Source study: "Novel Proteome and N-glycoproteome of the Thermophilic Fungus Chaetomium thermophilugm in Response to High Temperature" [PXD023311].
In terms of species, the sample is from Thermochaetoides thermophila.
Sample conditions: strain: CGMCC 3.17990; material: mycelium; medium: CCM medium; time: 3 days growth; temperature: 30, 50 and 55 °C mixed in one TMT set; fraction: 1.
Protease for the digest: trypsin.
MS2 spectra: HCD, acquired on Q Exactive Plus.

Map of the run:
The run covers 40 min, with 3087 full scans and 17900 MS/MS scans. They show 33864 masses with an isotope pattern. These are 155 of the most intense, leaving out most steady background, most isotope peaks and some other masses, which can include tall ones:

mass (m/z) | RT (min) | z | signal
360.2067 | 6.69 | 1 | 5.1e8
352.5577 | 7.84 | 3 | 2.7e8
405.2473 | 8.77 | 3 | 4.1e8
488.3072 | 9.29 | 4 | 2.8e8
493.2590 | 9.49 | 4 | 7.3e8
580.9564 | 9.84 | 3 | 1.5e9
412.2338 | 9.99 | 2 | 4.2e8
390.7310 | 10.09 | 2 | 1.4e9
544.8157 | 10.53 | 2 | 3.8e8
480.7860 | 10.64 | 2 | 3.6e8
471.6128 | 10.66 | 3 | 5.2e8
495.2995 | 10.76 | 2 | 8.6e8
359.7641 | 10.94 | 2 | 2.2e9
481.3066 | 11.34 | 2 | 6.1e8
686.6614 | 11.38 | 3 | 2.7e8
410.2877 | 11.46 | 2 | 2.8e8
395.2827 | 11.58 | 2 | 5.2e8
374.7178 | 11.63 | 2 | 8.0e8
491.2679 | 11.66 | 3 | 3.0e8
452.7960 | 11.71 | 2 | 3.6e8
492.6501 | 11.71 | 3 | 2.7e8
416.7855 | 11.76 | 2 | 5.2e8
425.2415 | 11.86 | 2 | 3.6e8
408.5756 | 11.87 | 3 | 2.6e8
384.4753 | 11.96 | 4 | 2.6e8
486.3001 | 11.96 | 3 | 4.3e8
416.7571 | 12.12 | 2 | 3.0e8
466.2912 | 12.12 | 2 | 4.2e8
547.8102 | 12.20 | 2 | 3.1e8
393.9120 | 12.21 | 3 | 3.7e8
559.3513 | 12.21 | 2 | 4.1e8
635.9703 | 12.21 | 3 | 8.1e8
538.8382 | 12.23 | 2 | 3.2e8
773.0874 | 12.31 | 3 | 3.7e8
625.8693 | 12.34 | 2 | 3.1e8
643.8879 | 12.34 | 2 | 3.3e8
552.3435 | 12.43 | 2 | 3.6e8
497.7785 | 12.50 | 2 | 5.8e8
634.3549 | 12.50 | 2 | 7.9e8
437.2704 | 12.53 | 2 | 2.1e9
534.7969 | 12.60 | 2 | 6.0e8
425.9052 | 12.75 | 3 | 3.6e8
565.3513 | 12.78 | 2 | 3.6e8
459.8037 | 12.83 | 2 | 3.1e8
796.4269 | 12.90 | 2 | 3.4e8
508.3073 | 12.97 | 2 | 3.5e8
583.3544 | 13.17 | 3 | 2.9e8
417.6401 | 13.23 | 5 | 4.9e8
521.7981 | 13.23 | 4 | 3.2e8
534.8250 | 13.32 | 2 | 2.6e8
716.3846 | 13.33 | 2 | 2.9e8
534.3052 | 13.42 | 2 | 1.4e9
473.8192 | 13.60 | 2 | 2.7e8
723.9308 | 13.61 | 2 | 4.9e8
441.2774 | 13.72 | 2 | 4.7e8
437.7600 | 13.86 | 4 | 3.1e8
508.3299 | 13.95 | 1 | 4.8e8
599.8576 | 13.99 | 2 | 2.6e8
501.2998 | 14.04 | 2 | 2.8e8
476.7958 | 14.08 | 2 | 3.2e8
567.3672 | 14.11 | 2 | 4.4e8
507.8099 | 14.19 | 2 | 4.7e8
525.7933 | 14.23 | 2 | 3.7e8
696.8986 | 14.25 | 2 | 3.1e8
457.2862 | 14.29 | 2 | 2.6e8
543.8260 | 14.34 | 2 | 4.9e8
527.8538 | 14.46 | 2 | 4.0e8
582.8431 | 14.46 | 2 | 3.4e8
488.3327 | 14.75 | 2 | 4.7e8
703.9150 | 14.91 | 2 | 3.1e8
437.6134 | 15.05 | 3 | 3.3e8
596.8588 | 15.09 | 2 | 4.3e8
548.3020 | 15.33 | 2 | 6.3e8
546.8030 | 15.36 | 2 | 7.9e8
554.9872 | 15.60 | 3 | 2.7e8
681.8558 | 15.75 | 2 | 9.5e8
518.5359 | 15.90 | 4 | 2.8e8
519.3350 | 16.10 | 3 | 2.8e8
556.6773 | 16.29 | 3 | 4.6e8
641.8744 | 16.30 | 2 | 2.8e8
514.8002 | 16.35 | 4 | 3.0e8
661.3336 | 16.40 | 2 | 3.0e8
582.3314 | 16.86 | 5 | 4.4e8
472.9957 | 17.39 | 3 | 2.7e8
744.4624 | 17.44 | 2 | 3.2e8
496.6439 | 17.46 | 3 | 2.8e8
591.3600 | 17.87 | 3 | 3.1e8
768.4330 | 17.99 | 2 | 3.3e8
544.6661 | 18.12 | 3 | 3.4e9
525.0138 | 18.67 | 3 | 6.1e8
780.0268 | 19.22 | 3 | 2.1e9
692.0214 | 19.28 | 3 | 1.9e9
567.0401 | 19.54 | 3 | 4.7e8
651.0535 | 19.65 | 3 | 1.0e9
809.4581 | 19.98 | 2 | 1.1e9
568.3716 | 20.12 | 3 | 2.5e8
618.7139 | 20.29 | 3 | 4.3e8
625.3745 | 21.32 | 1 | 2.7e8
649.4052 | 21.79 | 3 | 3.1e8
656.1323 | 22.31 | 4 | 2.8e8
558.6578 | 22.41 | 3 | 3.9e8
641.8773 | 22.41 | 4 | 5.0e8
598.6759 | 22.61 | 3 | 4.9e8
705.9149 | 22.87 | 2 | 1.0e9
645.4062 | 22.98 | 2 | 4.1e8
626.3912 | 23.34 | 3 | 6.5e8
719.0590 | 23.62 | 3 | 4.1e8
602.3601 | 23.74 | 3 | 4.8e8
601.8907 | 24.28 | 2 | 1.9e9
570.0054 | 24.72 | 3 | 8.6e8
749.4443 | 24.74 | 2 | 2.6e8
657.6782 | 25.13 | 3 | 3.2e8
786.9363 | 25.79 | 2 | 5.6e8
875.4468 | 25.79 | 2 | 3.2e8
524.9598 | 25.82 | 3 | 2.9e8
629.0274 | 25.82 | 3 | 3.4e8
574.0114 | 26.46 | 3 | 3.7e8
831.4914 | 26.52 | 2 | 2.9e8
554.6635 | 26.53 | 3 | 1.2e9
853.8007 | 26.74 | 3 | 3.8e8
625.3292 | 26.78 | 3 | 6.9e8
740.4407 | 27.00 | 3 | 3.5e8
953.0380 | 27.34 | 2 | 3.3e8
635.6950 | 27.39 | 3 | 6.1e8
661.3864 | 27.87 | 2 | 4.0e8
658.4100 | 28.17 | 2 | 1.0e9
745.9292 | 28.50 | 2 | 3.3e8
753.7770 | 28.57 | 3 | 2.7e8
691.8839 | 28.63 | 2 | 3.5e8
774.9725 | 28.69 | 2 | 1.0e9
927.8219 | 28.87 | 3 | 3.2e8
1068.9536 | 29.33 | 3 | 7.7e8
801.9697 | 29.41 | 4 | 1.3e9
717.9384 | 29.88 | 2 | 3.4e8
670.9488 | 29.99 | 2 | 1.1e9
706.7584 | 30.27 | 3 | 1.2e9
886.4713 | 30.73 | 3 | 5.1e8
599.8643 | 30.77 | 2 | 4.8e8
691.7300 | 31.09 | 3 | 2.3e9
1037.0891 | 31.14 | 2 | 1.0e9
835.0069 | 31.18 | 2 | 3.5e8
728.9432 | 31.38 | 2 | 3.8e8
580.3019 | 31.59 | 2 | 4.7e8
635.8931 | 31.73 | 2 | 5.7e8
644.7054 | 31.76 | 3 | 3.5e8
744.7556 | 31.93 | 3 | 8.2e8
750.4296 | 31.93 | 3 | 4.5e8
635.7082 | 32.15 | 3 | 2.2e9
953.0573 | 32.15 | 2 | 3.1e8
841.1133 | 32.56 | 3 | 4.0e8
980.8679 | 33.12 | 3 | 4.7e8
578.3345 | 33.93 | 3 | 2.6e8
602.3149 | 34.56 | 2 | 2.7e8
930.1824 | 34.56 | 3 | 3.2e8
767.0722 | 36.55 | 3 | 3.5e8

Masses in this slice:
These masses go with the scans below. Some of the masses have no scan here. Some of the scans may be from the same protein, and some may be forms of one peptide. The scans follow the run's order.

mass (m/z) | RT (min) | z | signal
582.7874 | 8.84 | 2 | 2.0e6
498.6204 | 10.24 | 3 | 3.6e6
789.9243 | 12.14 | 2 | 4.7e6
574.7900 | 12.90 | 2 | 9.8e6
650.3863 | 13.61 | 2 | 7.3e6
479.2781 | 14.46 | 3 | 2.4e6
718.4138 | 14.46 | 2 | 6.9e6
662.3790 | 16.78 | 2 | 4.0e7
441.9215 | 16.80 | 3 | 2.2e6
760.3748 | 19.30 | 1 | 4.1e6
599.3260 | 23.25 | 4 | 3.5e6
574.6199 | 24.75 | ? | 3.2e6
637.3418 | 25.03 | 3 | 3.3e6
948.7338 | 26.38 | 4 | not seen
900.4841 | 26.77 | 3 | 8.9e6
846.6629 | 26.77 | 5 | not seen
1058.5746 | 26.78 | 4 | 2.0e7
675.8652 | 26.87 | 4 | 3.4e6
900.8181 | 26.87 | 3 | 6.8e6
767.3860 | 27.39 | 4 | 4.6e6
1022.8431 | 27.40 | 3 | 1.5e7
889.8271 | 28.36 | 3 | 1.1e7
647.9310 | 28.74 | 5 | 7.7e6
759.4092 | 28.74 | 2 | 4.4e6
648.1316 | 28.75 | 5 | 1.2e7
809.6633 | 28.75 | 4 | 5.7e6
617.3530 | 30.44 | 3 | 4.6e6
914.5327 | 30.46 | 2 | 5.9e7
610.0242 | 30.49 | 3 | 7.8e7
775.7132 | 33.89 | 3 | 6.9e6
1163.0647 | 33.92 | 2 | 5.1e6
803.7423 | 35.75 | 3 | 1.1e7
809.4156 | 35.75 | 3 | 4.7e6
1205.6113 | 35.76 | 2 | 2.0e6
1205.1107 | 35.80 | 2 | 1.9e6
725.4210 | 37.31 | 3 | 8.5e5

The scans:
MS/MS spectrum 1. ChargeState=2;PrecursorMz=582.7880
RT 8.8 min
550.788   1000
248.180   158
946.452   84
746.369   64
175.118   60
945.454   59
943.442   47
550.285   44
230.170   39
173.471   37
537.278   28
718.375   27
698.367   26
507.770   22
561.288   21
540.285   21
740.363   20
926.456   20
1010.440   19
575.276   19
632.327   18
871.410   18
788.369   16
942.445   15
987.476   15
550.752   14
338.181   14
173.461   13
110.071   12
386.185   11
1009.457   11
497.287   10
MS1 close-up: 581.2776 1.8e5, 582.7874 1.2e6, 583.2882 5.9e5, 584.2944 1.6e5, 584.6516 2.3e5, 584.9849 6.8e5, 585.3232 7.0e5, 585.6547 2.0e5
Explained peaks:
- 175.12: y1+
- 230.17: intact tag
- 540.29: y5-CH4SO+
- 550.79: p-CH4SO++
- 561.29: b3+
- 632.33: b4+
- 718.38: a5+
- 746.37: b5+
- 926.46: b7-CH4SO+
Assignment: [+229.1629]-MAEANPM[+15.9949]R - very likely

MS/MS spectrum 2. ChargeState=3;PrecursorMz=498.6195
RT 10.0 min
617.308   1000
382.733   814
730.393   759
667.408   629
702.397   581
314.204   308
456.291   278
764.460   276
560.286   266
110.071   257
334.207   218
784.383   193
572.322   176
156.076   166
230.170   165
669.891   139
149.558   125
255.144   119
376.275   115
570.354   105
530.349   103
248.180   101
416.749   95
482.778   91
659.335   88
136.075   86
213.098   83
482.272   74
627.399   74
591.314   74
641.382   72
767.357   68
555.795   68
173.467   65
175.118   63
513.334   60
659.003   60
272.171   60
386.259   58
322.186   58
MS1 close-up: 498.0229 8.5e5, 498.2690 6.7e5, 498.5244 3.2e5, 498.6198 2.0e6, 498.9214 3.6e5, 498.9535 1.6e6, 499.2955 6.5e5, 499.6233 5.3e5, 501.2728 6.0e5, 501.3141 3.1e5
Explained peaks:
- 110.07: immonium H
- 156.08: y1+
- 213.10: y2+
- 230.17: intact tag
- 334.21: y4++
- 382.73: y5++
- 560.29: b3+
- 570.35: y3+
- 617.31: b4+
- 641.38: b8++
- 667.41: y4+
- 669.89: b9++
- 702.40: a5+
- 730.39: b5+
- 764.46: y5+
Assignment: [+229.1629]-NTDGLPPK[+229.1629]GH - near certain

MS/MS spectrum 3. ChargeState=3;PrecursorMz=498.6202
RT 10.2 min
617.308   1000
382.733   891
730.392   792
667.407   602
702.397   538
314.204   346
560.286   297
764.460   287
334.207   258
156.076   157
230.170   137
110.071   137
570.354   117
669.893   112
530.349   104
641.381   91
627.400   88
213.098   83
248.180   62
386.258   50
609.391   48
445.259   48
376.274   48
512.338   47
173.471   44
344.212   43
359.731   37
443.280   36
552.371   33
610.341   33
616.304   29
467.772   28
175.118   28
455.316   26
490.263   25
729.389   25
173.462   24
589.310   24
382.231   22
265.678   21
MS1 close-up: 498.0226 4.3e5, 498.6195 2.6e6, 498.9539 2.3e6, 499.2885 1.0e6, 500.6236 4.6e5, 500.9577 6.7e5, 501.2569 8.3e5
The same precursor as scan 2 and at about the same time. The peaks in common include scan 2's b9++, y1+, y2+, y3+, y4+, y4++, y5+ and y5++.
Explained peaks:
- 110.07: immonium H
- 156.08: y1+
- 213.10: y2+
- 230.17: intact tag
- 334.21: y4++
- 344.21: b1+
- 382.73: y5++
- 445.26: b2+
- 455.32: internal-PK[+229.1629]
- 512.34: internal-PK[+229.1629]G
- 552.37: internal-PPK[+229.1629]
- 560.29: b3+
- 570.35: y3+
- 589.31: a4+
- 609.39: internal-PPK[+229.1629]G
- 617.31: b4+
- 641.38: b8++
- 667.41: y4+
- 669.89: b9++
- 702.40: a5+
- 730.39: b5+
- 764.46: y5+
Assignment: [+229.1629]-NTDGLPPK[+229.1629]GH - near certain

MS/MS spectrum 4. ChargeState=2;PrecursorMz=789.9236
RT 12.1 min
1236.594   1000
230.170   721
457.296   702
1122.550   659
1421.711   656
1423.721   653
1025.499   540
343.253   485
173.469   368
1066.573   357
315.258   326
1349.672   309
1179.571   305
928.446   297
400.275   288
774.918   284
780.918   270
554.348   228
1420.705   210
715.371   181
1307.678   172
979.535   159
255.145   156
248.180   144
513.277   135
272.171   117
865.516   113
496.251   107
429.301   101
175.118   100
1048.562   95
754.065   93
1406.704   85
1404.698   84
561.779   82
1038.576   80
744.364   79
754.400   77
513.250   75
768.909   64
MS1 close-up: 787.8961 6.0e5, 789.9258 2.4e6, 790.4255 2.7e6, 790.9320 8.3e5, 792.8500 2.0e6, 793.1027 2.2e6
Explained peaks:
- 175.12: y1+
- 230.17: intact tag
- 255.15: y2-NH3+
- 272.17: y2+
- 315.26: a1+
- 343.25: b1+
- 400.28: b2+
- 429.30: a3+
- 457.30: b3+
- 496.25: y5-NH3+
- 513.25: y11++
- 513.28: y5+
- 554.35: b4+
- 561.78: y12++
- 744.36: y8+
- 780.92: p-H2O++
- 928.45: y10+
- 979.54: b9+
- 1025.50: y11+
- 1038.58: a10+
- 1048.56: b10-H2O+
- 1066.57: b10+
- 1122.55: y12+
- 1179.57: y13+
- 1236.59: y14+
- 1307.68: b13+
Assignment: [+229.1629]-LGGPPPSGSSPGSPR - near certain

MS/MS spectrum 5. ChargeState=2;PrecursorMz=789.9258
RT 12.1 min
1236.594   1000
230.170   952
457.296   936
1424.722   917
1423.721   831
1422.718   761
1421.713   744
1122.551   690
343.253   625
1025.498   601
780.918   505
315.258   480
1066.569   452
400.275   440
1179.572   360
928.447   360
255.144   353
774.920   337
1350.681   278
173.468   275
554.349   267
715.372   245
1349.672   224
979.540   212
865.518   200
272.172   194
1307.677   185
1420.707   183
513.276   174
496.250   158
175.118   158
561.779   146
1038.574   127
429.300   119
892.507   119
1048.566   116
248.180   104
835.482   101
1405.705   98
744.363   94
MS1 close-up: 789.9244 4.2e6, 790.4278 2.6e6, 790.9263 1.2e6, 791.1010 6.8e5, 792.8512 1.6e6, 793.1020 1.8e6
Same precursor as scan 4 and at about the same time. The peaks in common include that scan's y5+, y8+, y10+, y11+, y12+, y12++, y13+ and y14+.
Explained peaks:
- 175.12: y1+
- 230.17: intact tag
- 255.14: y2-NH3+
- 272.17: y2+
- 315.26: a1+
- 343.25: b1+
- 400.28: b2+
- 429.30: a3+
- 457.30: b3+
- 496.25: y5-NH3+
- 513.28: y5+
- 554.35: b4+
- 561.78: y12++
- 744.36: y8+
- 780.92: p-H2O++
- 835.48: b7+
- 892.51: b8+
- 928.45: y10+
- 979.54: b9+
- 1025.50: y11+
- 1038.57: a10+
- 1048.57: b10-H2O+
- 1066.57: b10+
- 1122.55: y12+
- 1179.57: y13+
- 1236.59: y14+
- 1307.68: b13+
Assignment: [+229.1629]-LGGPPPSGSSPGSPR - near certain

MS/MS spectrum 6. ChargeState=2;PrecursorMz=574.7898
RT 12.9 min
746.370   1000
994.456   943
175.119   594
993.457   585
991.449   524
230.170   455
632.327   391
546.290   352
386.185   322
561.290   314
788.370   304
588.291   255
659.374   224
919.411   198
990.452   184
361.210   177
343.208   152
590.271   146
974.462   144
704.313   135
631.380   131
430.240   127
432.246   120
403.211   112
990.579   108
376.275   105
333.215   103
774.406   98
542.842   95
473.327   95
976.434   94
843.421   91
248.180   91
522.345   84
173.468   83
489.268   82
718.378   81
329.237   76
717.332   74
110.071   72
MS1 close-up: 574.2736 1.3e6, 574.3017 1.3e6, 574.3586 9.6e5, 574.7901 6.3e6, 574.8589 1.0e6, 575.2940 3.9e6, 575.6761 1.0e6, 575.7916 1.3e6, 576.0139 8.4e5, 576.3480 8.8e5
Compared with scan 1, this peptide measures about 16.00 Da lighter. Shared peaks include that scan's b3+, b4+, b5+ and y1+.
Explained peaks:
- 175.12: y1+
- 230.17: intact tag
- 333.22: a1+
- 361.21: b1+
- 386.19: y3-NH3+
- 403.21: y3+
- 432.25: b2+
- 561.29: b3+
- 588.29: y5+
- 632.33: b4+
- 717.33: y6+
- 718.38: a5+
- 746.37: b5+
- 788.37: y7+
- 843.42: b6+
- 974.46: b7+
Assignment: [+229.1629]-MAEANPMR - near certain

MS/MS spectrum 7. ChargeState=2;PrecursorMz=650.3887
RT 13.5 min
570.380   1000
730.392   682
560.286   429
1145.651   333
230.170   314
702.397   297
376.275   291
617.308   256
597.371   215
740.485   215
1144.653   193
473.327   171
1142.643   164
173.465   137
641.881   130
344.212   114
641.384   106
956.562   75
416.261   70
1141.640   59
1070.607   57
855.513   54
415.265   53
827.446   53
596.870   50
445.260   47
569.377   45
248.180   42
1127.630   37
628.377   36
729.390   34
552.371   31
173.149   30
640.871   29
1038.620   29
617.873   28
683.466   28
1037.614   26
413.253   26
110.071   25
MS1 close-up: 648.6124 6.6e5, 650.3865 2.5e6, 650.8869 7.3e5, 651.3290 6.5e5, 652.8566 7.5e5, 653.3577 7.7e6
Compared with scan 2, this peptide measures about 194.07 Da lighter. Shared peaks include that scan's b3+, b4+ and b5+. Moved by the same mass: scan 2's y3+ to 376.28 (y1+ here), y4+ to 473.33 (y2+ here), y5+ to 570.38 (y3+ here).
Explained peaks:
- 230.17: intact tag
- 344.21: b1+
- 376.28: y1+
- 445.26: b2+
- 473.33: y2+
- 552.37: y3-H2O+
- 560.29: b3+
- 570.38: y3+
- 617.31: b4+
- 641.38: p-H2O++
- 641.88: p-H2O++ iso1
- 683.47: y4+
- 702.40: a5+
- 730.39: b5+
- 740.49: y5+
- 827.45: b6+
- 855.51: y6+
- 956.56: y7+
Assignment: [+229.1629]-NTDGLPPK[+229.1629] - near certain

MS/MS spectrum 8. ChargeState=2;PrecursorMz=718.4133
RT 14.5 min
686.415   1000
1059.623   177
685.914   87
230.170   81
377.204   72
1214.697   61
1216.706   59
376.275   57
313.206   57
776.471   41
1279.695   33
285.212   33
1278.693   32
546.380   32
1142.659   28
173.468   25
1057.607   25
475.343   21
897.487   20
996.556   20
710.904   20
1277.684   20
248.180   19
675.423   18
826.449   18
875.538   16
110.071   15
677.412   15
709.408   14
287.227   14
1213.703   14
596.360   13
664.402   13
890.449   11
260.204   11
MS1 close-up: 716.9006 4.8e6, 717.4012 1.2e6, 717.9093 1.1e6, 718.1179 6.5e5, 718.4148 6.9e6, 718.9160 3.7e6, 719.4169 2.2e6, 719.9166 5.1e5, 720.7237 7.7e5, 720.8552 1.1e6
Explained peaks:
- 230.17: intact tag
- 376.28: y1+
- 377.20: b1+
- 475.34: y2+
- 546.38: y3+
- 596.36: b4-CH4SO+
- 675.42: y4+
- 686.42: p-CH4SO++
- 709.41: p-H2O++
- 776.47: y5+
- 826.45: b6-CH4SO+
- 875.54: y6+
- 890.45: b6+
- 897.49: b7-CH4SO+
- 996.56: b8-CH4SO+
- 1059.62: y8+
Assignment: [+229.1629]-M[+15.9949]PSVTEAVK[+229.1629] - near certain

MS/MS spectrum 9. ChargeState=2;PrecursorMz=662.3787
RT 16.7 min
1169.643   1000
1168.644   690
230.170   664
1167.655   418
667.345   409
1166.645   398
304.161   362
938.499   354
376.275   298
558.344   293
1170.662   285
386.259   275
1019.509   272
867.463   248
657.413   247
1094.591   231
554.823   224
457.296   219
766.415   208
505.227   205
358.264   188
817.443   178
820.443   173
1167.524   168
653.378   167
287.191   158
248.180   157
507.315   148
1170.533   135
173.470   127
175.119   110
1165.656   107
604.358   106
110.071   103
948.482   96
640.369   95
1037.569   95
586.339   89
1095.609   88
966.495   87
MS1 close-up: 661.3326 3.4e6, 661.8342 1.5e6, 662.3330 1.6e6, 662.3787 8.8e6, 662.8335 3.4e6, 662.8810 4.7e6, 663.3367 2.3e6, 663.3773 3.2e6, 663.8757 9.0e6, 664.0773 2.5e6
Explained peaks:
- 230.17: intact tag
- 287.19: b1+
- 358.26: a2+
- 376.28: y1+
- 386.26: b2+
- 457.30: b3+
- 507.32: y2+
- 558.34: b4+
- 653.38: p-H2O++
- 657.41: b5+
- 667.35: y3+
- 766.42: y4+
- 817.44: b6+
- 867.46: y5+
- 938.50: y6+
- 948.48: b7+
- 1037.57: y7+
Assignment: [+229.1629]-GVATVC[+57.0215]MK[+229.1629] - near certain

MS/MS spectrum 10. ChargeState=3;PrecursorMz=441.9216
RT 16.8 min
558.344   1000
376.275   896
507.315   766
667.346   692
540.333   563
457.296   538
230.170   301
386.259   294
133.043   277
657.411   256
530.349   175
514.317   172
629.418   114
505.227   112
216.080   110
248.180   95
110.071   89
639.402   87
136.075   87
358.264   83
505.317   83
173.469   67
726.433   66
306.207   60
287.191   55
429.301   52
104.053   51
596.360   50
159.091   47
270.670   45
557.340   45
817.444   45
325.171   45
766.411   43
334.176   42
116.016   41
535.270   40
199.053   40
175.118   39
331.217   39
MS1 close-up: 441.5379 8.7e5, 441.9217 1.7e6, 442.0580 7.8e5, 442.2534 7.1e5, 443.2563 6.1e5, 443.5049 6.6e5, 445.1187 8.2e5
The same neutral mass as scan 9, at another charge and at about the same time. Shared peaks include that scan's b3+, b4+, b5+, b6+, y1+, y2+, y3+ and y4+.
Explained peaks:
- 104.05: immonium M
- 133.04: immonium C(cam)
- 230.17: intact tag
- 287.19: b1+
- 334.18: y3++
- 358.26: a2+
- 376.28: y1+
- 386.26: b2+
- 429.30: a3+
- 457.30: b3+
- 507.32: y2+
- 530.35: a4+
- 540.33: b4-H2O+
- 558.34: b4+
- 629.42: a5+
- 639.40: b5-H2O+
- 657.41: b5+
- 667.35: y3+
- 766.41: y4+
- 817.44: b6+
Assignment: [+229.1629]-GVATVC[+57.0215]MK[+229.1629] - near certain

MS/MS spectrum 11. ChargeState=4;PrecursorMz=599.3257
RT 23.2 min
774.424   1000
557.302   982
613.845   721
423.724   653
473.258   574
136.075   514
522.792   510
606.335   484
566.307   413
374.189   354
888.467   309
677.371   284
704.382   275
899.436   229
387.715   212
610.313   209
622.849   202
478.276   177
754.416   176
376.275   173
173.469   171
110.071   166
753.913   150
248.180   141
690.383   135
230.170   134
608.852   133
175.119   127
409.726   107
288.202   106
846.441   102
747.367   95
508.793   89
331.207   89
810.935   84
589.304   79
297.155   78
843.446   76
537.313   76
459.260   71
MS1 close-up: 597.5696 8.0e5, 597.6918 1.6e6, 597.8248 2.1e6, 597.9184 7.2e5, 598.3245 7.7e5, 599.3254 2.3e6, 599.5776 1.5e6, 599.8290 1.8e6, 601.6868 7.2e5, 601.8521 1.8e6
Explained peaks:
- 110.07: immonium H
- 136.08: immonium Y
- 175.12: y1+
- 230.17: intact tag
- 297.16: internal-PAQ
- 331.21: y3+
- 374.19: b4++
- 387.72: y7++
- 423.72: b5++
- 473.26: b2+
- 478.28: y4+
- 522.79: b7++
- 557.30: b8-H2O++
- 566.31: b8++
- 589.30: y5-NH3+
- 606.34: y5+
- 610.31: b3+
- 613.85: b9-H2O++
- 622.85: b9++
- 677.37: y6+
- 704.38: b10++
- 747.37: b4+
- 753.91: b11++
- 754.42: b11++ iso1
- 774.42: y7+
- 810.94: b12++
- 846.44: b5+
- 888.47: y8+
Assignment: [+229.1629]-ENHHVVVSLYVNPAQFGVR - near certain

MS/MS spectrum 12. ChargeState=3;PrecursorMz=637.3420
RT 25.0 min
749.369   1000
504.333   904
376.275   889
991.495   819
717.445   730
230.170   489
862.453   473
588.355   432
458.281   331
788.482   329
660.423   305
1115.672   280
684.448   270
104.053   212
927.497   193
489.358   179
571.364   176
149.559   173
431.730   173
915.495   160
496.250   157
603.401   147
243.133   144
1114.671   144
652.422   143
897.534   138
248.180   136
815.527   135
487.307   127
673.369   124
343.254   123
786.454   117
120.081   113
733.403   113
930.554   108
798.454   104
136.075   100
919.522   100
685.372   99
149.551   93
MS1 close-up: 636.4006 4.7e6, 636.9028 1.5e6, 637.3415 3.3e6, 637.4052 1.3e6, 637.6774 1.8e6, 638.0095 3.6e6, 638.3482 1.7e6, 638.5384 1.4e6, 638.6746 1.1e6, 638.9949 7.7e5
Explained peaks:
- 104.05: immonium M
- 230.17: intact tag
- 243.13: internal-LE
- 376.28: y1+
- 487.31: y2-NH3+
- 504.33: y2+
- 603.40: y3+
- 660.42: y4+
- 685.37: b5-CH4SO+
- 717.45: y5+
- 749.37: b5+
- 788.48: y6+
- 798.45: b6-CH4SO+
- 862.45: b6+
- 919.52: y7+
- 927.50: b7-CH4SO+
- 991.50: b7+
Assignment: [+229.1629]-M[+15.9949]SN[+0.9840]GLLEMAGGVQK[+229.1629] - very likely

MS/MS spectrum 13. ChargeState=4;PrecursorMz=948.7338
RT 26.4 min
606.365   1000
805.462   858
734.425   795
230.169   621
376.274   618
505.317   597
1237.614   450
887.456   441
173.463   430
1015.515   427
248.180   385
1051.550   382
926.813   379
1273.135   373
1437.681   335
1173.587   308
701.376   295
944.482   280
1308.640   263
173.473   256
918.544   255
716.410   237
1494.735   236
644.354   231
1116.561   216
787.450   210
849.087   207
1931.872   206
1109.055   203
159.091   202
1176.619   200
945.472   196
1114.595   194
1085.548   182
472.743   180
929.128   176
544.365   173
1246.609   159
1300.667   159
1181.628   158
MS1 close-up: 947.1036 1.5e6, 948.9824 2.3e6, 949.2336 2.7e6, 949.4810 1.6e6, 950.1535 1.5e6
Explained peaks:
- 159.09: immonium W
- 230.17: intact tag
- 376.27: y1+
- 505.32: y2+
- 606.37: y3+
- 644.35: b4+
- 701.38: b5+
- 716.41: y4-H2O+
- 734.43: y4+
- 787.45: y5-H2O+
- 805.46: y5+
- 887.46: b6+
- 918.54: y6+
- 944.48: b7+
- 1015.52: b8+
- 1051.55: b16++
- 1109.06: b17++
- 1116.56: b9+
- 1173.59: b18++
- 1176.62: y8+
- 1237.61: b19++
- 1273.14: b20++
- 1308.64: b21++
- 1437.68: b23++
Assignment: [+229.1629]-QASQGWGATEGEAELK[+229.1629]DEQAAEEIAQTEK[+229.1629] - near certain

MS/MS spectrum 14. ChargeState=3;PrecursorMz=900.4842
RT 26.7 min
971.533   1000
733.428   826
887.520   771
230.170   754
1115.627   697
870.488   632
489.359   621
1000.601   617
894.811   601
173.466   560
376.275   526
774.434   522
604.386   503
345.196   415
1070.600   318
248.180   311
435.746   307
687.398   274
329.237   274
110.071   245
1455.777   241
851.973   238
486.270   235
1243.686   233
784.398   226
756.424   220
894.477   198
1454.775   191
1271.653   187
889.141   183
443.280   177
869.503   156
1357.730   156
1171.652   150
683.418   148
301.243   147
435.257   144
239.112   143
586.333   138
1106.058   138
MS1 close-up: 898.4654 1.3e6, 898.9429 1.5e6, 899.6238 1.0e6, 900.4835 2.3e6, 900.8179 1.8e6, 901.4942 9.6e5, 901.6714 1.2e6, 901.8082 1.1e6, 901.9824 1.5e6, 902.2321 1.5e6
Explained peaks:
- 110.07: immonium H
- 230.17: intact tag
- 239.11: internal-TH
- 301.24: a1+
- 329.24: b1+
- 376.28: y1+
- 435.75: y5++
- 443.28: b3+
- 486.27: y6++
- 489.36: y2+
- 586.33: y8++
- 604.39: y3+
- 687.40: b5+
- 733.43: y4+
- 756.42: b6-H2O+
- 774.43: b6+
- 784.40: y12-NH3++
- 869.50: b7-H2O+
- 870.49: y5+
- 887.52: b7+
- 894.48: p-H2O+++
- 894.81: p-NH3+++
- 971.53: y6+
- 1000.60: b8+
- 1070.60: y7+
- 1115.63: b9+
- 1171.65: y8+
- 1243.69: b10+
- 1357.73: b11+
Assignment: [+229.1629]-VGGPFSLIDQNGNTVTHEDLK[+229.1629] - near certain

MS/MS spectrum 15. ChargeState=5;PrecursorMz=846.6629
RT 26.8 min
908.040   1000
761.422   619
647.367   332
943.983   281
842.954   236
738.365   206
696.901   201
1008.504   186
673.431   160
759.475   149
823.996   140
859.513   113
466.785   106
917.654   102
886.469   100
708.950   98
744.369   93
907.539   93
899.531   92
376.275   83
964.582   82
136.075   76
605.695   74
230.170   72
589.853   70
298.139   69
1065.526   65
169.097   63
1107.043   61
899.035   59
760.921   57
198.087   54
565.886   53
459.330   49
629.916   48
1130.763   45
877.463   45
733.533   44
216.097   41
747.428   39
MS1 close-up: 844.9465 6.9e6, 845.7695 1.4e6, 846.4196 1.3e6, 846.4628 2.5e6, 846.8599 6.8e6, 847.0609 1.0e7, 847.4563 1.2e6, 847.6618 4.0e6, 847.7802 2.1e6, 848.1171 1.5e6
Explained peaks:
- 136.08: immonium Y
- 169.10: internal-PA
- 198.09: internal-NT-H2O
- 216.10: internal-NT
- 230.17: intact tag
- 298.14: internal-PAE
- 376.28: y1+
- 459.33: y4++
- 466.79: b4++
- 565.89: y6++
- 589.85: b6++
- 605.70: y13+++
- 629.92: y7++
- 647.37: b7++
- 673.43: y8++
- 696.90: b8++
- 708.95: y9++
- 733.53: y2+
- 759.48: y10++
- 761.42: b9++
- 824.00: y11++
- 842.95: b10++
- 859.51: y12++
- 877.46: b11-H2O++
- 886.47: b11++
- 899.04: y13-H2O++
- 899.53: y13-NH3++
- 908.04: y13++
- 917.65: y4+
- 943.98: b12++
- 964.58: y14++
- 1008.50: b13++
- 1065.53: b14++
- 1107.04: b15-H2O++
- 1130.76: y6+
Assignment: [+229.1629]-MK[+229.1629]VDFVDVEYSDENTALPAETASQNVALK[+229.1629]K[+229.1629] - near certain

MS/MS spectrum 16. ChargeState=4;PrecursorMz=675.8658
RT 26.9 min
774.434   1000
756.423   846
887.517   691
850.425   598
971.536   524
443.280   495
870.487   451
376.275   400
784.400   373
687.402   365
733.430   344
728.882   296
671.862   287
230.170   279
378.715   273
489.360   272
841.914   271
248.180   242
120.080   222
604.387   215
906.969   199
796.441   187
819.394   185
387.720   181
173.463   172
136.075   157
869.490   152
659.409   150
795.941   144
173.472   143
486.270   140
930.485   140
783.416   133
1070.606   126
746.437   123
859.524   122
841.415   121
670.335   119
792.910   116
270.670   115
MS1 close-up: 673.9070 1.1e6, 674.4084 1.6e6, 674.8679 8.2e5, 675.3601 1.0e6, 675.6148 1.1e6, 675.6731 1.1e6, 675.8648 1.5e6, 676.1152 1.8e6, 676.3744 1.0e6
Explained peaks:
- 120.08: immonium F
- 230.17: intact tag
- 376.28: y1+
- 443.28: b3+
- 486.27: y6++
- 489.36: y2+
- 604.39: y3+
- 659.41: a5+
- 671.86: y10++
- 687.40: b5+
- 728.88: y11++
- 733.43: y4+
- 746.44: a6+
- 756.42: b6-H2O+
- 774.43: b6+
- 784.40: y12-NH3++
- 792.91: y12++
- 841.42: y13-H2O++
- 841.91: y13-NH3++
- 850.43: y13++
- 859.52: a7+
- 870.49: y5+
- 887.52: b7+
- 906.97: y14++
- 971.54: y6+
- 1070.61: y7+
Assignment: [+229.1629]-VGGPFSLIDQNGNTVTHEDLK[+229.1629] selected as M+1 - near certain

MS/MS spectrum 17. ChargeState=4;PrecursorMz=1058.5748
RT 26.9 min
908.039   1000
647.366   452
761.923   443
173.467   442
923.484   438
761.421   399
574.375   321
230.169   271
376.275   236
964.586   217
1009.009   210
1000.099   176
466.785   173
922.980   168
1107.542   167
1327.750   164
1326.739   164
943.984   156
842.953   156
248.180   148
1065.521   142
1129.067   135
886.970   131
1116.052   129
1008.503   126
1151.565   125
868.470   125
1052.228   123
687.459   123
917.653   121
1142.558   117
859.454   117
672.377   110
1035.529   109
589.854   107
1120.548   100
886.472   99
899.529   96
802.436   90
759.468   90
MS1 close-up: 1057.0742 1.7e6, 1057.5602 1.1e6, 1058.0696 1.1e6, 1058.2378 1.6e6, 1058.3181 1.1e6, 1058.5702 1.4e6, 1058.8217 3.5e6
Explained peaks:
- 230.17: intact tag
- 376.28: y1+
- 466.79: b4++
- 589.85: b6++
- 647.37: b7++
- 759.47: y10++
- 761.42: b9++
- 761.92: b9++ iso1
- 842.95: b10++
- 886.47: b11++
- 886.97: b11++ iso1
- 899.53: y13-NH3++
- 908.04: y13++
- 917.65: y4+
- 943.98: b12++
- 964.59: y14++
- 1000.10: y15++
- 1008.50: b13++
- 1009.01: b13++ iso1
- 1065.52: b14++
- 1107.54: b15-NH3++
- 1116.05: b15++
- 1142.56: b16-H2O++
- 1151.57: b16++
Assignment: [+229.1629]-MK[+229.1629]VDFVDVEYSDENTALPAETASQNVALK[+229.1629]K[+229.1629] selected as M+2 - near certain

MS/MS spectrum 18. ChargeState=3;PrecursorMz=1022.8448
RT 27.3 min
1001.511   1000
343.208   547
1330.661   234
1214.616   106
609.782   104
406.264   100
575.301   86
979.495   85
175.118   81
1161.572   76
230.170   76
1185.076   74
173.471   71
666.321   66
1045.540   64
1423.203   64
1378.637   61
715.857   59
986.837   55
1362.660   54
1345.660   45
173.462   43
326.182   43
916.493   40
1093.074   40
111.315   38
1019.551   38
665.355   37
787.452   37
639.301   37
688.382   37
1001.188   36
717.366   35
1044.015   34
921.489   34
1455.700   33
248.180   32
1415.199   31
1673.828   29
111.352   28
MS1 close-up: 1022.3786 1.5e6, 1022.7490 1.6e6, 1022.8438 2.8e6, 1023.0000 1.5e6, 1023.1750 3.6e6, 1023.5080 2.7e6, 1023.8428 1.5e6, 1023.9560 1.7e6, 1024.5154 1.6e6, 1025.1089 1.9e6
Explained peaks:
- 175.12: y1+
- 230.17: intact tag
- 326.18: y3-NH3+
- 343.21: y3+
- 575.30: b3-CH4SO+
- 639.30: b3+
- 688.38: b4-CH4SO+
- 787.45: b5-CH4SO+
- 916.49: b6-CH4SO+
- 979.50: y17++
- 1001.51: p-CH4SO+++
- 1044.02: y18++
- 1045.54: b7-CH4SO+
- 1161.57: y10+
- 1214.62: y21++
- 1345.66: y23++
- 1362.66: b21++
- 1673.83: y15+
Assignment: [+229.1629]-M[+15.9949]FDLVEEQRPNSLTPVFVTC[+57.0215]DPAR - very likely

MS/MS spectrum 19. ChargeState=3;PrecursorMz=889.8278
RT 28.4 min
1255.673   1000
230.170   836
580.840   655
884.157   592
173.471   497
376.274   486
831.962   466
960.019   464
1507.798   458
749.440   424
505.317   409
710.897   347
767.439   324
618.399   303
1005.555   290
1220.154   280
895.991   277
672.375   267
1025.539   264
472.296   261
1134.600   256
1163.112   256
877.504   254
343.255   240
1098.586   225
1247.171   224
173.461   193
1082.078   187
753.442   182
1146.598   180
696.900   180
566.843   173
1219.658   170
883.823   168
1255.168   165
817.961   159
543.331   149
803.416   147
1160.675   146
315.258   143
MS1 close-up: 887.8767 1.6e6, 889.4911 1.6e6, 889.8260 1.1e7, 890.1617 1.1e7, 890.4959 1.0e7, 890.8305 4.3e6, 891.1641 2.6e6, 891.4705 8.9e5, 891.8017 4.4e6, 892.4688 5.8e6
Explained peaks:
- 230.17: intact tag
- 315.26: a1+
- 343.26: b1+
- 376.27: y1+
- 472.30: b2+
- 505.32: y2+
- 543.33: b3+
- 580.84: b6++
- 618.40: y3+
- 672.38: b4+
- 710.90: b8++
- 749.44: y4+
- 767.44: b9++
- 803.42: b5+
- 831.96: b10++
- 877.50: y5+
- 883.82: p-H2O+++
- 884.16: p-NH3+++
- 895.99: b11++
- 960.02: b12++
- 1005.56: y6+
- 1025.54: b13++
- 1082.08: b14++
- 1098.59: y14++
- 1134.60: y7+
- 1146.60: b15++
- 1160.68: b6+
- 1163.11: y15++
- 1507.80: y10+
Assignment: [+229.1629]-IEAEMK[+229.1629]PYLEQQMIEK[+229.1629] - near certain

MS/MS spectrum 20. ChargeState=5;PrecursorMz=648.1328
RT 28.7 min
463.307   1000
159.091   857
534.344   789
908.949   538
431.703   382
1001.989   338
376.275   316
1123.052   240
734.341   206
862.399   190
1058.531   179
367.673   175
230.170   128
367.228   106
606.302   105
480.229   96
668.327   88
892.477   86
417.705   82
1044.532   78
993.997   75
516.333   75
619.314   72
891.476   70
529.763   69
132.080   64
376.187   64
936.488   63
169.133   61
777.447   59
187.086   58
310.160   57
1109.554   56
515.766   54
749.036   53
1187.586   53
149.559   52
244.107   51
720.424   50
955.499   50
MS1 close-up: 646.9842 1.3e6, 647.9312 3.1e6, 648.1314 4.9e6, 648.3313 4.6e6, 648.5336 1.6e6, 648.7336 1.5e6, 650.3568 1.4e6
Explained peaks:
- 159.09: immonium W
- 230.17: intact tag
- 244.11: internal-GW
- 310.16: b3++
- 367.23: b1+
- 367.67: b4++
- 376.28: y1+
- 431.70: b5++
- 463.31: y2+
- 480.23: b6++
- 516.33: y3-H2O+
- 529.76: b7++
- 534.34: y3+
- 606.30: b14+++
- 619.31: b3+
- 668.33: b15+++
- 720.42: y4+
- 734.34: b4+
- 749.04: b17+++
- 777.45: y5+
- 862.40: b5+
- 892.48: y6+
- 908.95: b14++
- 1001.99: b15++
- 1123.05: b17++
Assignment: [+229.1629]-HHDDQPVGSVRPFDWLEVDGWASK[+229.1629] selected as M+1 - near certain

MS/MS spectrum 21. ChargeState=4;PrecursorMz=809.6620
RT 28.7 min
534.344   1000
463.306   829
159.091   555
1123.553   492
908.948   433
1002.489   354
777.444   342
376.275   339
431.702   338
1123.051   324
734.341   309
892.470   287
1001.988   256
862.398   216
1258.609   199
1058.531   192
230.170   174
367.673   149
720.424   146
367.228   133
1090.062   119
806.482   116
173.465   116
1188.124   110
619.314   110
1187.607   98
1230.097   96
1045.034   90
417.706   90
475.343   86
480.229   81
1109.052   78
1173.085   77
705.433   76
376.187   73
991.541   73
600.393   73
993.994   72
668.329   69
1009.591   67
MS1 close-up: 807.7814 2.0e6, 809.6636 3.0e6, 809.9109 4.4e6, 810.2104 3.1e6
Explained peaks:
- 159.09: immonium W
- 230.17: intact tag
- 367.23: b1+
- 367.67: b4++
- 376.28: y1+
- 431.70: b5++
- 463.31: y2+
- 480.23: b6++
- 534.34: y3+
- 619.31: b3+
- 668.33: b15+++
- 720.42: y4+
- 734.34: b4+
- 777.44: y5+
- 862.40: b5+
- 892.47: y6+
- 908.95: b14++
- 991.54: y7+
- 1001.99: b15++
- 1002.49: b15++ iso1
- 1123.05: b17++
- 1123.55: b17++ iso1
- 1230.10: b19++
- 1258.61: b20++
Assignment: [+229.1629]-HHDDQPVGSVRPFDWLEVDGWASK[+229.1629] - near certain

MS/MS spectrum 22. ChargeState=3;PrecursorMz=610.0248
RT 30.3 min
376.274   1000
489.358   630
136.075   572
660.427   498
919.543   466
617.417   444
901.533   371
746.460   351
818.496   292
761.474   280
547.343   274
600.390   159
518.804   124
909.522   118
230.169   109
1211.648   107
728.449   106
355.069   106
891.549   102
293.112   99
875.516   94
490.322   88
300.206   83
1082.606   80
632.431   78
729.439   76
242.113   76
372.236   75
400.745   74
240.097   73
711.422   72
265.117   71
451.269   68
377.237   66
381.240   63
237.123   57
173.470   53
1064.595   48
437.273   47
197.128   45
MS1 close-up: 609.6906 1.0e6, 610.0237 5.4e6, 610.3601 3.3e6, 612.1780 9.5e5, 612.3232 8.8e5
Explained peaks:
- 136.08: immonium Y
- 230.17: intact tag
- 237.12: internal-TY-CO
- 265.12: internal-TY
- 293.11: internal-YE
- 376.27: y1+
- 377.24: b1+
- 489.36: y2+
- 490.32: b2+
- 547.34: b3+
- 600.39: y3-NH3+
- 617.42: y3+
- 632.43: a4+
- 660.43: b4+
- 728.45: y4-H2O+
- 729.44: y4-NH3+
- 746.46: y4+
- 761.47: b5+
- 818.50: b6+
- 891.55: a7+
- 901.53: b7-H2O+
- 909.52: y5+
- 919.54: b7+
- 1064.60: b8-H2O+
- 1082.61: b8+
- 1211.65: b9+
Assignment: [+229.1629]-FLGLTGTYEQIK[+229.1629] - near certain

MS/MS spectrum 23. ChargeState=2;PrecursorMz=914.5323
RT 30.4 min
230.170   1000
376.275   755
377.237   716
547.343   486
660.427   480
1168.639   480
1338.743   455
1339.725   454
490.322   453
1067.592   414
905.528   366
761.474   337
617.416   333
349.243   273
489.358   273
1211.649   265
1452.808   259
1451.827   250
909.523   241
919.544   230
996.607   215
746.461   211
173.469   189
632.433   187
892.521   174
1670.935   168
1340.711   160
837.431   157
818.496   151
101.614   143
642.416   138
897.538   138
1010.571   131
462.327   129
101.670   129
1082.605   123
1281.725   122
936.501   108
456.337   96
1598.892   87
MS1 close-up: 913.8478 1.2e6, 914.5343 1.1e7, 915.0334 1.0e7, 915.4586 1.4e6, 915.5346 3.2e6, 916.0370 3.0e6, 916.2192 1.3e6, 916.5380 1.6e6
The same neutral mass as scan 22, in a different charge state and at about the same time. Shared peaks include scan 22's b7+, b8+, b9+, y1+, y2+, y3+, y4+ and y5+.
Explained peaks:
- 230.17: intact tag
- 349.24: a1+
- 376.28: y1+
- 377.24: b1+
- 462.33: a2+
- 489.36: y2+
- 490.32: b2+
- 547.34: b3+
- 617.42: y3+
- 632.43: a4+
- 642.42: b4-H2O+
- 660.43: b4+
- 746.46: y4+
- 761.47: b5+
- 818.50: b6+
- 905.53: p-H2O++
- 909.52: y5+
- 919.54: b7+
- 1010.57: y6+
- 1067.59: y7+
- 1082.61: b8+
- 1168.64: y8+
- 1211.65: b9+
- 1281.73: y9+
- 1338.74: y10+
- 1451.83: y11+
Assignment: [+229.1629]-FLGLTGTYEQIK[+229.1629] - near certain

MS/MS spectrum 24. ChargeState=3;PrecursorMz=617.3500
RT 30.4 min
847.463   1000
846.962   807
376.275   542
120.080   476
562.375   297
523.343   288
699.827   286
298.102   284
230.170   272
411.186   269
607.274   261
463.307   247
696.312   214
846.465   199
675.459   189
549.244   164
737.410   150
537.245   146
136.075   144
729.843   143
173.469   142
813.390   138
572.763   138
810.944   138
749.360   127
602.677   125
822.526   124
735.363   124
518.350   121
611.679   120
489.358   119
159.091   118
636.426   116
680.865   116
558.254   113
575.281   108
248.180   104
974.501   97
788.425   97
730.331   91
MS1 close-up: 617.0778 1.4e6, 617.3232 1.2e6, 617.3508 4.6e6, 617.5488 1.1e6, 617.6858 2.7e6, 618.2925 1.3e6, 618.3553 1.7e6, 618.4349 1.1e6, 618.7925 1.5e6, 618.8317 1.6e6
Explained peaks:
- 120.08: immonium F
- 136.08: immonium Y
- 230.17: intact tag
- 376.28: y1+
- 489.36: y2+
- 611.68: p-NH3+++
- 680.87: y10++
- 737.41: y11++
Assignment: [+229.1629]-FLGLTGTYEQIK[+229.1629] with a sodium ion in place of a proton (+21.982 Da) (unlocalised) - long shot

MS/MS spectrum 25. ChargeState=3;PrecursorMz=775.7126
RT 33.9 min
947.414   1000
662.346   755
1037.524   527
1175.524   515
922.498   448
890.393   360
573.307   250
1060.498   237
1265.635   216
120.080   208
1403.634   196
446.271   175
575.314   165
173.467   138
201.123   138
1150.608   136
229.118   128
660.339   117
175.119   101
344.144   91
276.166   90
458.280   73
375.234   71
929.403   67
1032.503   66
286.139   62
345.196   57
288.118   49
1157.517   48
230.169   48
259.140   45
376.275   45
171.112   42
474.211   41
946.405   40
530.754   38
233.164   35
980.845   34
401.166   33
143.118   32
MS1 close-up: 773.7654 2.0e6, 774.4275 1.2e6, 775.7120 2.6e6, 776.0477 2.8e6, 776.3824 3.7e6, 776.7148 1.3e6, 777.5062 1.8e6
Explained peaks:
- 120.08: immonium F
- 143.12: internal-GL-CO
- 171.11: internal-GL
- 175.12: y1+
- 201.12: internal-IS
- 229.12: internal-LD
- 230.17: intact tag
- 259.14: y2-NH3+
- 276.17: y2+
- 286.14: internal-DGL
- 288.12: internal-SEA
- 344.14: internal-DLD
- 345.20: b1+
- 375.23: y3+
- 401.17: internal-DDGL
- 446.27: y4+
- 458.28: b2+
- 573.31: b3+
- 575.31: y5+
- 660.34: b4+
- 662.35: y6+
- 890.39: b6+
- 922.50: y8+
- 929.40: b7-H2O+
- 947.41: b7+
- 1032.50: a8+
- 1037.52: y9+
- 1060.50: b8+
- 1150.61: y10+
- 1157.52: b9-H2O+
- 1175.52: b9+
- 1265.64: y11+
- 1403.63: b11+
Assignment: [+229.1629]-DLDSDDGLDLDFISEAVTR - near certain

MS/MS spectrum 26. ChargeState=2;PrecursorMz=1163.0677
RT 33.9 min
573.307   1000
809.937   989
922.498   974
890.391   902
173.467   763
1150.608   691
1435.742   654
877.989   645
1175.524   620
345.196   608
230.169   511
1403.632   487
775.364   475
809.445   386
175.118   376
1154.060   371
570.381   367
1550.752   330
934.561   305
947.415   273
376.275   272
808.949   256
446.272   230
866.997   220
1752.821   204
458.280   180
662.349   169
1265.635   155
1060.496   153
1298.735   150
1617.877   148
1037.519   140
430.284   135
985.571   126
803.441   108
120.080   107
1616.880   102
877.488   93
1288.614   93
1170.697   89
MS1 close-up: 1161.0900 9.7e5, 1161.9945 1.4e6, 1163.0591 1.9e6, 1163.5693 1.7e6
Same neutral mass as scan 25, at another charge and at about the same time. Shared peaks include scan 25's b11+, y1+, y4+, y6+, y8+, y9+, y10+ and y11+.
Explained peaks:
- 120.08: immonium F
- 175.12: y1+
- 230.17: intact tag
- 345.20: b1+
- 430.28: a2+
- 446.27: y4+
- 458.28: b2+
- 573.31: b3+
- 662.35: y6+
- 775.36: b5+
- 890.39: b6+
- 922.50: y8+
- 947.42: b7+
- 1037.52: y9+
- 1060.50: b8+
- 1150.61: y10+
- 1154.06: p-H2O++
- 1175.52: b9+
- 1265.64: y11+
- 1288.61: b10+
- 1403.63: b11+
- 1435.74: y13+
- 1550.75: y14+
- 1752.82: y16+
Assignment: [+229.1629]-DLDSDDGLDLDFISEAVTR - near certain

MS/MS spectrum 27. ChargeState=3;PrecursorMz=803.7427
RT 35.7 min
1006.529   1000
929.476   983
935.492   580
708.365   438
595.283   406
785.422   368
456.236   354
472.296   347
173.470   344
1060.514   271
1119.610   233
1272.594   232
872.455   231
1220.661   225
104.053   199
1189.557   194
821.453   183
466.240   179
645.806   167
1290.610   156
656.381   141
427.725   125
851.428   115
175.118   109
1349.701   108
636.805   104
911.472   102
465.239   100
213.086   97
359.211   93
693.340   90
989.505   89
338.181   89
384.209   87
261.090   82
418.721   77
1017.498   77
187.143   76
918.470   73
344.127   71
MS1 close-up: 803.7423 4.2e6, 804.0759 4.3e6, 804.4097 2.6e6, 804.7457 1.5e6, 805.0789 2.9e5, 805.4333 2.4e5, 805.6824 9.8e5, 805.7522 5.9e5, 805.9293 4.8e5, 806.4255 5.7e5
Explained peaks:
- 104.05: immonium M
- 175.12: y1+
- 261.09: internal-ME
- 338.18: y2+
- 359.21: b1+
- 466.24: y3+
- 472.30: b2+
- 595.28: y4+
- 656.38: b4+
- 708.37: y5+
- 785.42: b5+
- 821.45: y6+
- 872.46: b6+
- 911.47: b7-H2O+
- 918.47: y7-NH3+
- 929.48: b7+
- 935.49: y7+
- 989.51: y8-NH3+
- 1006.53: y8+
- 1017.50: y18-NH3++
- 1060.51: b8+
- 1119.61: y9+
- 1189.56: b9+
- 1220.66: y10+
- 1272.59: b10-H2O+
- 1290.61: b10+
- 1349.70: y11+
Assignment: [+229.1629]-ELPSESGMETIANLIEQYR - near certain

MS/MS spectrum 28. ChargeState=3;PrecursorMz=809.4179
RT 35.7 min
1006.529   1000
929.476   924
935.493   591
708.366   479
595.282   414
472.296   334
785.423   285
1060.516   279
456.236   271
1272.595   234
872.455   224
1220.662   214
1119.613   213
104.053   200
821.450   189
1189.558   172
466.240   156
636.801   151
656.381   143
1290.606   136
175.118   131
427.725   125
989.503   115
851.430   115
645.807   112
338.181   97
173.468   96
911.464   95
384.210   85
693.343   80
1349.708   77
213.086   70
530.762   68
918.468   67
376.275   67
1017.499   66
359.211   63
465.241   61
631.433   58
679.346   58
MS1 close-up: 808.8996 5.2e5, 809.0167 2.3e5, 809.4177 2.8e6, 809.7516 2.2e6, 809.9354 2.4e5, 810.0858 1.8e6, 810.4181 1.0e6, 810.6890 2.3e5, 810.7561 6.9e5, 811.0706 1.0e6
Explained peaks:
- 104.05: immonium M
- 175.12: y1+
- 338.18: y2+
- 359.21: b1+
- 466.24: y3+
- 472.30: b2+
- 595.28: y4+
- 656.38: b4+
- 708.37: y5+
- 785.42: b5+
- 821.45: y6+
- 872.46: b6+
- 911.46: b7-H2O+
- 918.47: y7-NH3+
- 929.48: b7+
- 935.49: y7+
- 989.50: y8-NH3+
- 1006.53: y8+
- 1119.61: y9+
- 1220.66: y10+
- 1349.71: y11+
Assignment: [+229.1629]-ELPSESGM[+15.9949]ETIANLIEQYR selected as M+1 - very likely

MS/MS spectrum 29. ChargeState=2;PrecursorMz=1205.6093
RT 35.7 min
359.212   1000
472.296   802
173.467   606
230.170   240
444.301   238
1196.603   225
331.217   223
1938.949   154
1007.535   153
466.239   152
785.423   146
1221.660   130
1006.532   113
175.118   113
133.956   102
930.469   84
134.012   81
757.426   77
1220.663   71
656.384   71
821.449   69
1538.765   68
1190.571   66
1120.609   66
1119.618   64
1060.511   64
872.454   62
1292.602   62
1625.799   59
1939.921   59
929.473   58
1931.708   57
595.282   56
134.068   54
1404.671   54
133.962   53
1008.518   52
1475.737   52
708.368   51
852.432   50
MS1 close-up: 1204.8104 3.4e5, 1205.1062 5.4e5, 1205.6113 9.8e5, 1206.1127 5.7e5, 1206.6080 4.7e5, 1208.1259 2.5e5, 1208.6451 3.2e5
Explained peaks:
- 175.12: y1+
- 230.17: intact tag
- 331.22: a1+
- 359.21: b1+
- 444.30: a2+
- 466.24: y3+
- 472.30: b2+
- 595.28: y4+
- 656.38: b4+
- 708.37: y5+
- 757.43: a5+
- 785.42: b5+
- 821.45: y6+
- 872.45: b6+
- 929.47: b7+
- 930.47: b7+ iso1
- 1006.53: y8+
- 1007.54: y8+ iso1
- 1060.51: b8+
- 1119.62: y9+
- 1196.60: p-NH3++
- 1220.66: y10+
- 1221.66: y10+ iso1
Assignment: [+229.1629]-ELPSESGMETIANLIEQYR selected as M+1 - near certain

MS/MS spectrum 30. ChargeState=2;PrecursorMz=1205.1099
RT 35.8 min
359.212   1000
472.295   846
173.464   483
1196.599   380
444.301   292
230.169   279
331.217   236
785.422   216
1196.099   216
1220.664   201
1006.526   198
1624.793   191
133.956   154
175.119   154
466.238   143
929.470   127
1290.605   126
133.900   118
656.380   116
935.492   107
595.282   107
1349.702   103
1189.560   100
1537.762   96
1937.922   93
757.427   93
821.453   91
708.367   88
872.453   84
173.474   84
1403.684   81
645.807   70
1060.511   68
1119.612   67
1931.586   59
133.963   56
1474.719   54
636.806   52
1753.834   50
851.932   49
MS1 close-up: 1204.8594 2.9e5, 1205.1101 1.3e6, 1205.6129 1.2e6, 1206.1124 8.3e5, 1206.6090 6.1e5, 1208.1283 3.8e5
The same neutral mass as scan 27, in a different charge state and at about the same time. The peaks in common include scan 27's y4+, y5+, y6+, y7+, y8+, y9+, y10+ and y11+.
Explained peaks:
- 175.12: y1+
- 230.17: intact tag
- 331.22: a1+
- 359.21: b1+
- 444.30: a2+
- 466.24: y3+
- 472.30: b2+
- 595.28: y4+
- 656.38: b4+
- 708.37: y5+
- 757.43: a5+
- 785.42: b5+
- 821.45: y6+
- 872.45: b6+
- 929.47: b7+
- 935.49: y7+
- 1006.53: y8+
- 1060.51: b8+
- 1119.61: y9+
- 1189.56: b9+
- 1196.10: p-H2O++
- 1196.60: p-NH3++
- 1220.66: y10+
- 1290.61: b10+
- 1349.70: y11+
- 1403.68: b11+
- 1474.72: b12+
- 1537.76: y13+
- 1624.79: y14+
- 1753.83: y15+
- 1937.92: y17+
Assignment: [+229.1629]-ELPSESGMETIANLIEQYR - near certain

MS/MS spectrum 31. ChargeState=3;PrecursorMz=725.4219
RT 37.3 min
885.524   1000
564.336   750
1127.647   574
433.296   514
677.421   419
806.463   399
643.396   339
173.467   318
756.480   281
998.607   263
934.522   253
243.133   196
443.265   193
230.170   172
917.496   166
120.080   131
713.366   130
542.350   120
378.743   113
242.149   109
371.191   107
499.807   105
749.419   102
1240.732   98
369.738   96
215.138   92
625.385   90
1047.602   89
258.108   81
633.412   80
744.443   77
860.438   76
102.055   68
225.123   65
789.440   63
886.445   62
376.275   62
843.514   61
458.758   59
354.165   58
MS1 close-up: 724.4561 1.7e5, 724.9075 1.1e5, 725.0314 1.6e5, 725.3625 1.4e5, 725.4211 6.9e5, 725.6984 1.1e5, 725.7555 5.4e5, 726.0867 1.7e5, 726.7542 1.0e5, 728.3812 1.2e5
Explained peaks:
- 102.06: immonium E
- 215.14: internal-TL
- 225.12: internal-LE-H2O
- 230.17: intact tag
- 242.15: internal-IQ
- 243.13: internal-LE
- 258.11: internal-QE
- 371.19: internal-ELQ
- 376.28: y1+
- 458.76: y5-H2O++
- 542.35: b3+
- 564.34: y2+
- 625.39: b4-H2O+
- 643.40: b4+
- 677.42: y3+
- 756.48: b5+
- 789.44: y4-NH3+
- 806.46: y4+
- 885.52: b6+
- 917.50: y5-NH3+
- 934.52: y5+
- 998.61: b7+
- 1047.60: y6+
- 1127.65: b8+
- 1240.73: b9+
Assignment: [+229.1629]-AIQTLELELQEIM[+57.0215]K[+229.1629] - very likely

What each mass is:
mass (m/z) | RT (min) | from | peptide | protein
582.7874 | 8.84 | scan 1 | [+229.1629]-MAEANPM[+15.9949]R | Reductase-like protein (G0SGZ3)
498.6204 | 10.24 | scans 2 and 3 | [+229.1629]-NTDGLPPK[+229.1629]GH | Hyaluronan/mRNA-binding protein domain-containing protein (G0S428)
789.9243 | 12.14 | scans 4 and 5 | [+229.1629]-LGGPPPSGSSPGSPR | Putative ubiquitin fusion degradation protein (G0RZ35)
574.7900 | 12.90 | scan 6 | [+229.1629]-MAEANPMR | Reductase-like protein (G0SGZ3)
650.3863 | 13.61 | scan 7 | [+229.1629]-NTDGLPPK[+229.1629] | Hyaluronan/mRNA-binding protein domain-containing protein (G0S428)
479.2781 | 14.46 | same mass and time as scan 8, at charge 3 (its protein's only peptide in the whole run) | [+229.1629]-M[+15.9949]PSVTEAVK[+229.1629] | Mitochondrial intermembrane space import and assembly protein 40 (G0SG38) (rests on one peptide)
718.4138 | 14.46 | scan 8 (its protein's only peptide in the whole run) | [+229.1629]-M[+15.9949]PSVTEAVK[+229.1629] | Mitochondrial intermembrane space import and assembly protein 40 (G0SG38) (rests on one peptide)
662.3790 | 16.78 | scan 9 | [+229.1629]-GVATVC[+57.0215]MK[+229.1629] | Pantoate--beta-alanine ligase (G0S4J3)
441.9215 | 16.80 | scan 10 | [+229.1629]-GVATVC[+57.0215]MK[+229.1629] | Pantoate--beta-alanine ligase (G0S4J3)
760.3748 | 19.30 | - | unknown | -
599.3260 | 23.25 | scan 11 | [+229.1629]-ENHHVVVSLYVNPAQFGVR | Pantoate--beta-alanine ligase (G0S4J3)
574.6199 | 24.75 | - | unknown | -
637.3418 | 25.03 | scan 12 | [+229.1629]-M[+15.9949]SN[+0.9840]GLLEMAGGVQK[+229.1629] | Reductase-like protein (G0SGZ3)
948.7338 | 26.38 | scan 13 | [+229.1629]-QASQGWGATEGEAELK[+229.1629]DEQAAEEIAQTEK[+229.1629] | Hyaluronan/mRNA-binding protein domain-containing protein (G0S428)
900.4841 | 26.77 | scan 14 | [+229.1629]-VGGPFSLIDQNGNTVTHEDLK[+229.1629] | Cytochrome c oxidase-like protein (G0S1N2)
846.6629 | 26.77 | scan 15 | [+229.1629]-MK[+229.1629]VDFVDVEYSDENTALPAETASQNVALK[+229.1629]K[+229.1629] | glutamine--fructose-6-phosphate transaminase (isomerizing) (G0RZP9)
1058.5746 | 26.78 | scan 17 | [+229.1629]-MK[+229.1629]VDFVDVEYSDENTALPAETASQNVALK[+229.1629]K[+229.1629] selected as M+2 | glutamine--fructose-6-phosphate transaminase (isomerizing) (G0RZP9)
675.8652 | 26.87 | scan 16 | [+229.1629]-VGGPFSLIDQNGNTVTHEDLK[+229.1629] selected as M+1 | Cytochrome c oxidase-like protein (G0S1N2)
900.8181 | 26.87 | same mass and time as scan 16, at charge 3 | [+229.1629]-VGGPFSLIDQNGNTVTHEDLK[+229.1629] selected as M+1 | Cytochrome c oxidase-like protein (G0S1N2)
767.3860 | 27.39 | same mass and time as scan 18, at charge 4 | [+229.1629]-M[+15.9949]FDLVEEQRPNSLTPVFVTC[+57.0215]DPAR | Cytochrome c oxidase-like protein (G0S1N2)
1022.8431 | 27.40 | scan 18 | [+229.1629]-M[+15.9949]FDLVEEQRPNSLTPVFVTC[+57.0215]DPAR | Cytochrome c oxidase-like protein (G0S1N2)
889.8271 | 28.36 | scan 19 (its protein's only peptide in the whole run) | [+229.1629]-IEAEMK[+229.1629]PYLEQQMIEK[+229.1629] | Mitochondrial import inner membrane translocase subunit TIM16 (G0S956) (rests on one peptide)
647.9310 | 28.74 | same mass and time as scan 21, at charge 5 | [+229.1629]-HHDDQPVGSVRPFDWLEVDGWASK[+229.1629] | ATP-dependent 6-phosphofructokinase (G0S1R4)
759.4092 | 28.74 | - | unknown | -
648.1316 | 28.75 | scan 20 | [+229.1629]-HHDDQPVGSVRPFDWLEVDGWASK[+229.1629] selected as M+1 | ATP-dependent 6-phosphofructokinase (G0S1R4)
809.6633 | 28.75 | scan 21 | [+229.1629]-HHDDQPVGSVRPFDWLEVDGWASK[+229.1629] | ATP-dependent 6-phosphofructokinase (G0S1R4)
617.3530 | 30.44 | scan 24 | [+229.1629]-FLGLTGTYEQIK[+229.1629] plus a sodium ion in place of a proton (+21.982 Da), site not determined (only a guess) | Cytochrome c oxidase-like protein (G0S1N2), if the peptide is right
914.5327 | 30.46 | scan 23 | [+229.1629]-FLGLTGTYEQIK[+229.1629] | Cytochrome c oxidase-like protein (G0S1N2)
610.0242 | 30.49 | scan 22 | [+229.1629]-FLGLTGTYEQIK[+229.1629] | Cytochrome c oxidase-like protein (G0S1N2)
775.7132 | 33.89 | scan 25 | [+229.1629]-DLDSDDGLDLDFISEAVTR | Putative ubiquitin fusion degradation protein (G0RZ35)
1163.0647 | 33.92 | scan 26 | [+229.1629]-DLDSDDGLDLDFISEAVTR | Putative ubiquitin fusion degradation protein (G0RZ35)
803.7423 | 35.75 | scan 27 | [+229.1629]-ELPSESGMETIANLIEQYR | ATP-dependent 6-phosphofructokinase (G0S1R4)
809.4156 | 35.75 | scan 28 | [+229.1629]-ELPSESGM[+15.9949]ETIANLIEQYR selected as M+1 | ATP-dependent 6-phosphofructokinase (G0S1R4)
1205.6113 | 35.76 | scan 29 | [+229.1629]-ELPSESGMETIANLIEQYR selected as M+1 | ATP-dependent 6-phosphofructokinase (G0S1R4)
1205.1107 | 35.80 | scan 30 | [+229.1629]-ELPSESGMETIANLIEQYR | ATP-dependent 6-phosphofructokinase (G0S1R4)
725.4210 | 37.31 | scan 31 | [+229.1629]-AIQTLELELQEIM[+57.0215]K[+229.1629] | glutamine--fructose-6-phosphate transaminase (isomerizing) (G0RZP9)

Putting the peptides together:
- Scans 1, 6 and 12: 2 peptides of Reductase-like protein (CTHT_0068090, G0SGZ3, Chaetomium thermophilum). These scans cover residues 217-238 of its 282 residues.
- Scans 2, 3, 7 and 13: 3 peptides of Hyaluronan/mRNA-binding protein domain-containing protein (CTHT_0022330, G0S428, Chaetomium thermophilum). These scans cover residues 38-47 and 118-146 of its 302 residues.
- Scans 4, 5, 25 and 26: 2 peptides of Putative ubiquitin fusion degradation protein (CTHT_0001560, G0RZ35, Chaetomium thermophilum). These scans cover residues 30-44 and 272-290 of its 1104 residues.
- Scans 9, 10 and 11: 2 peptides of Pantoate--beta-alanine ligase (CTHT_0031170, G0S4J3, Chaetomium thermophilum). These scans cover residues 69-87 and 169-176 of its 356 residues.
- Scans 14, 16, 18, 22 and 23: 3 peptides of Cytochrome c oxidase-like protein (CTHT_0014210, G0S1N2, Chaetomium thermophilum). These scans cover residues 118-138, 165-188 and 205-216 of its 286 residues. Scan 24 may belong here too.
- Scans 15, 17 and 31: 2 peptides of glutamine--fructose-6-phosphate transaminase (isomerizing) (CTHT_0003740, G0RZP9, Chaetomium thermophilum). These scans cover residues 256-285 and 375-388 of its 752 residues.
- Scans 20, 21, 27, 28, 29 and 30: 2 peptides of ATP-dependent 6-phosphofructokinase (CTHT_0014530, G0S1R4, Chaetomium thermophilum). These scans cover residues 592-615 and 625-643 of its 936 residues.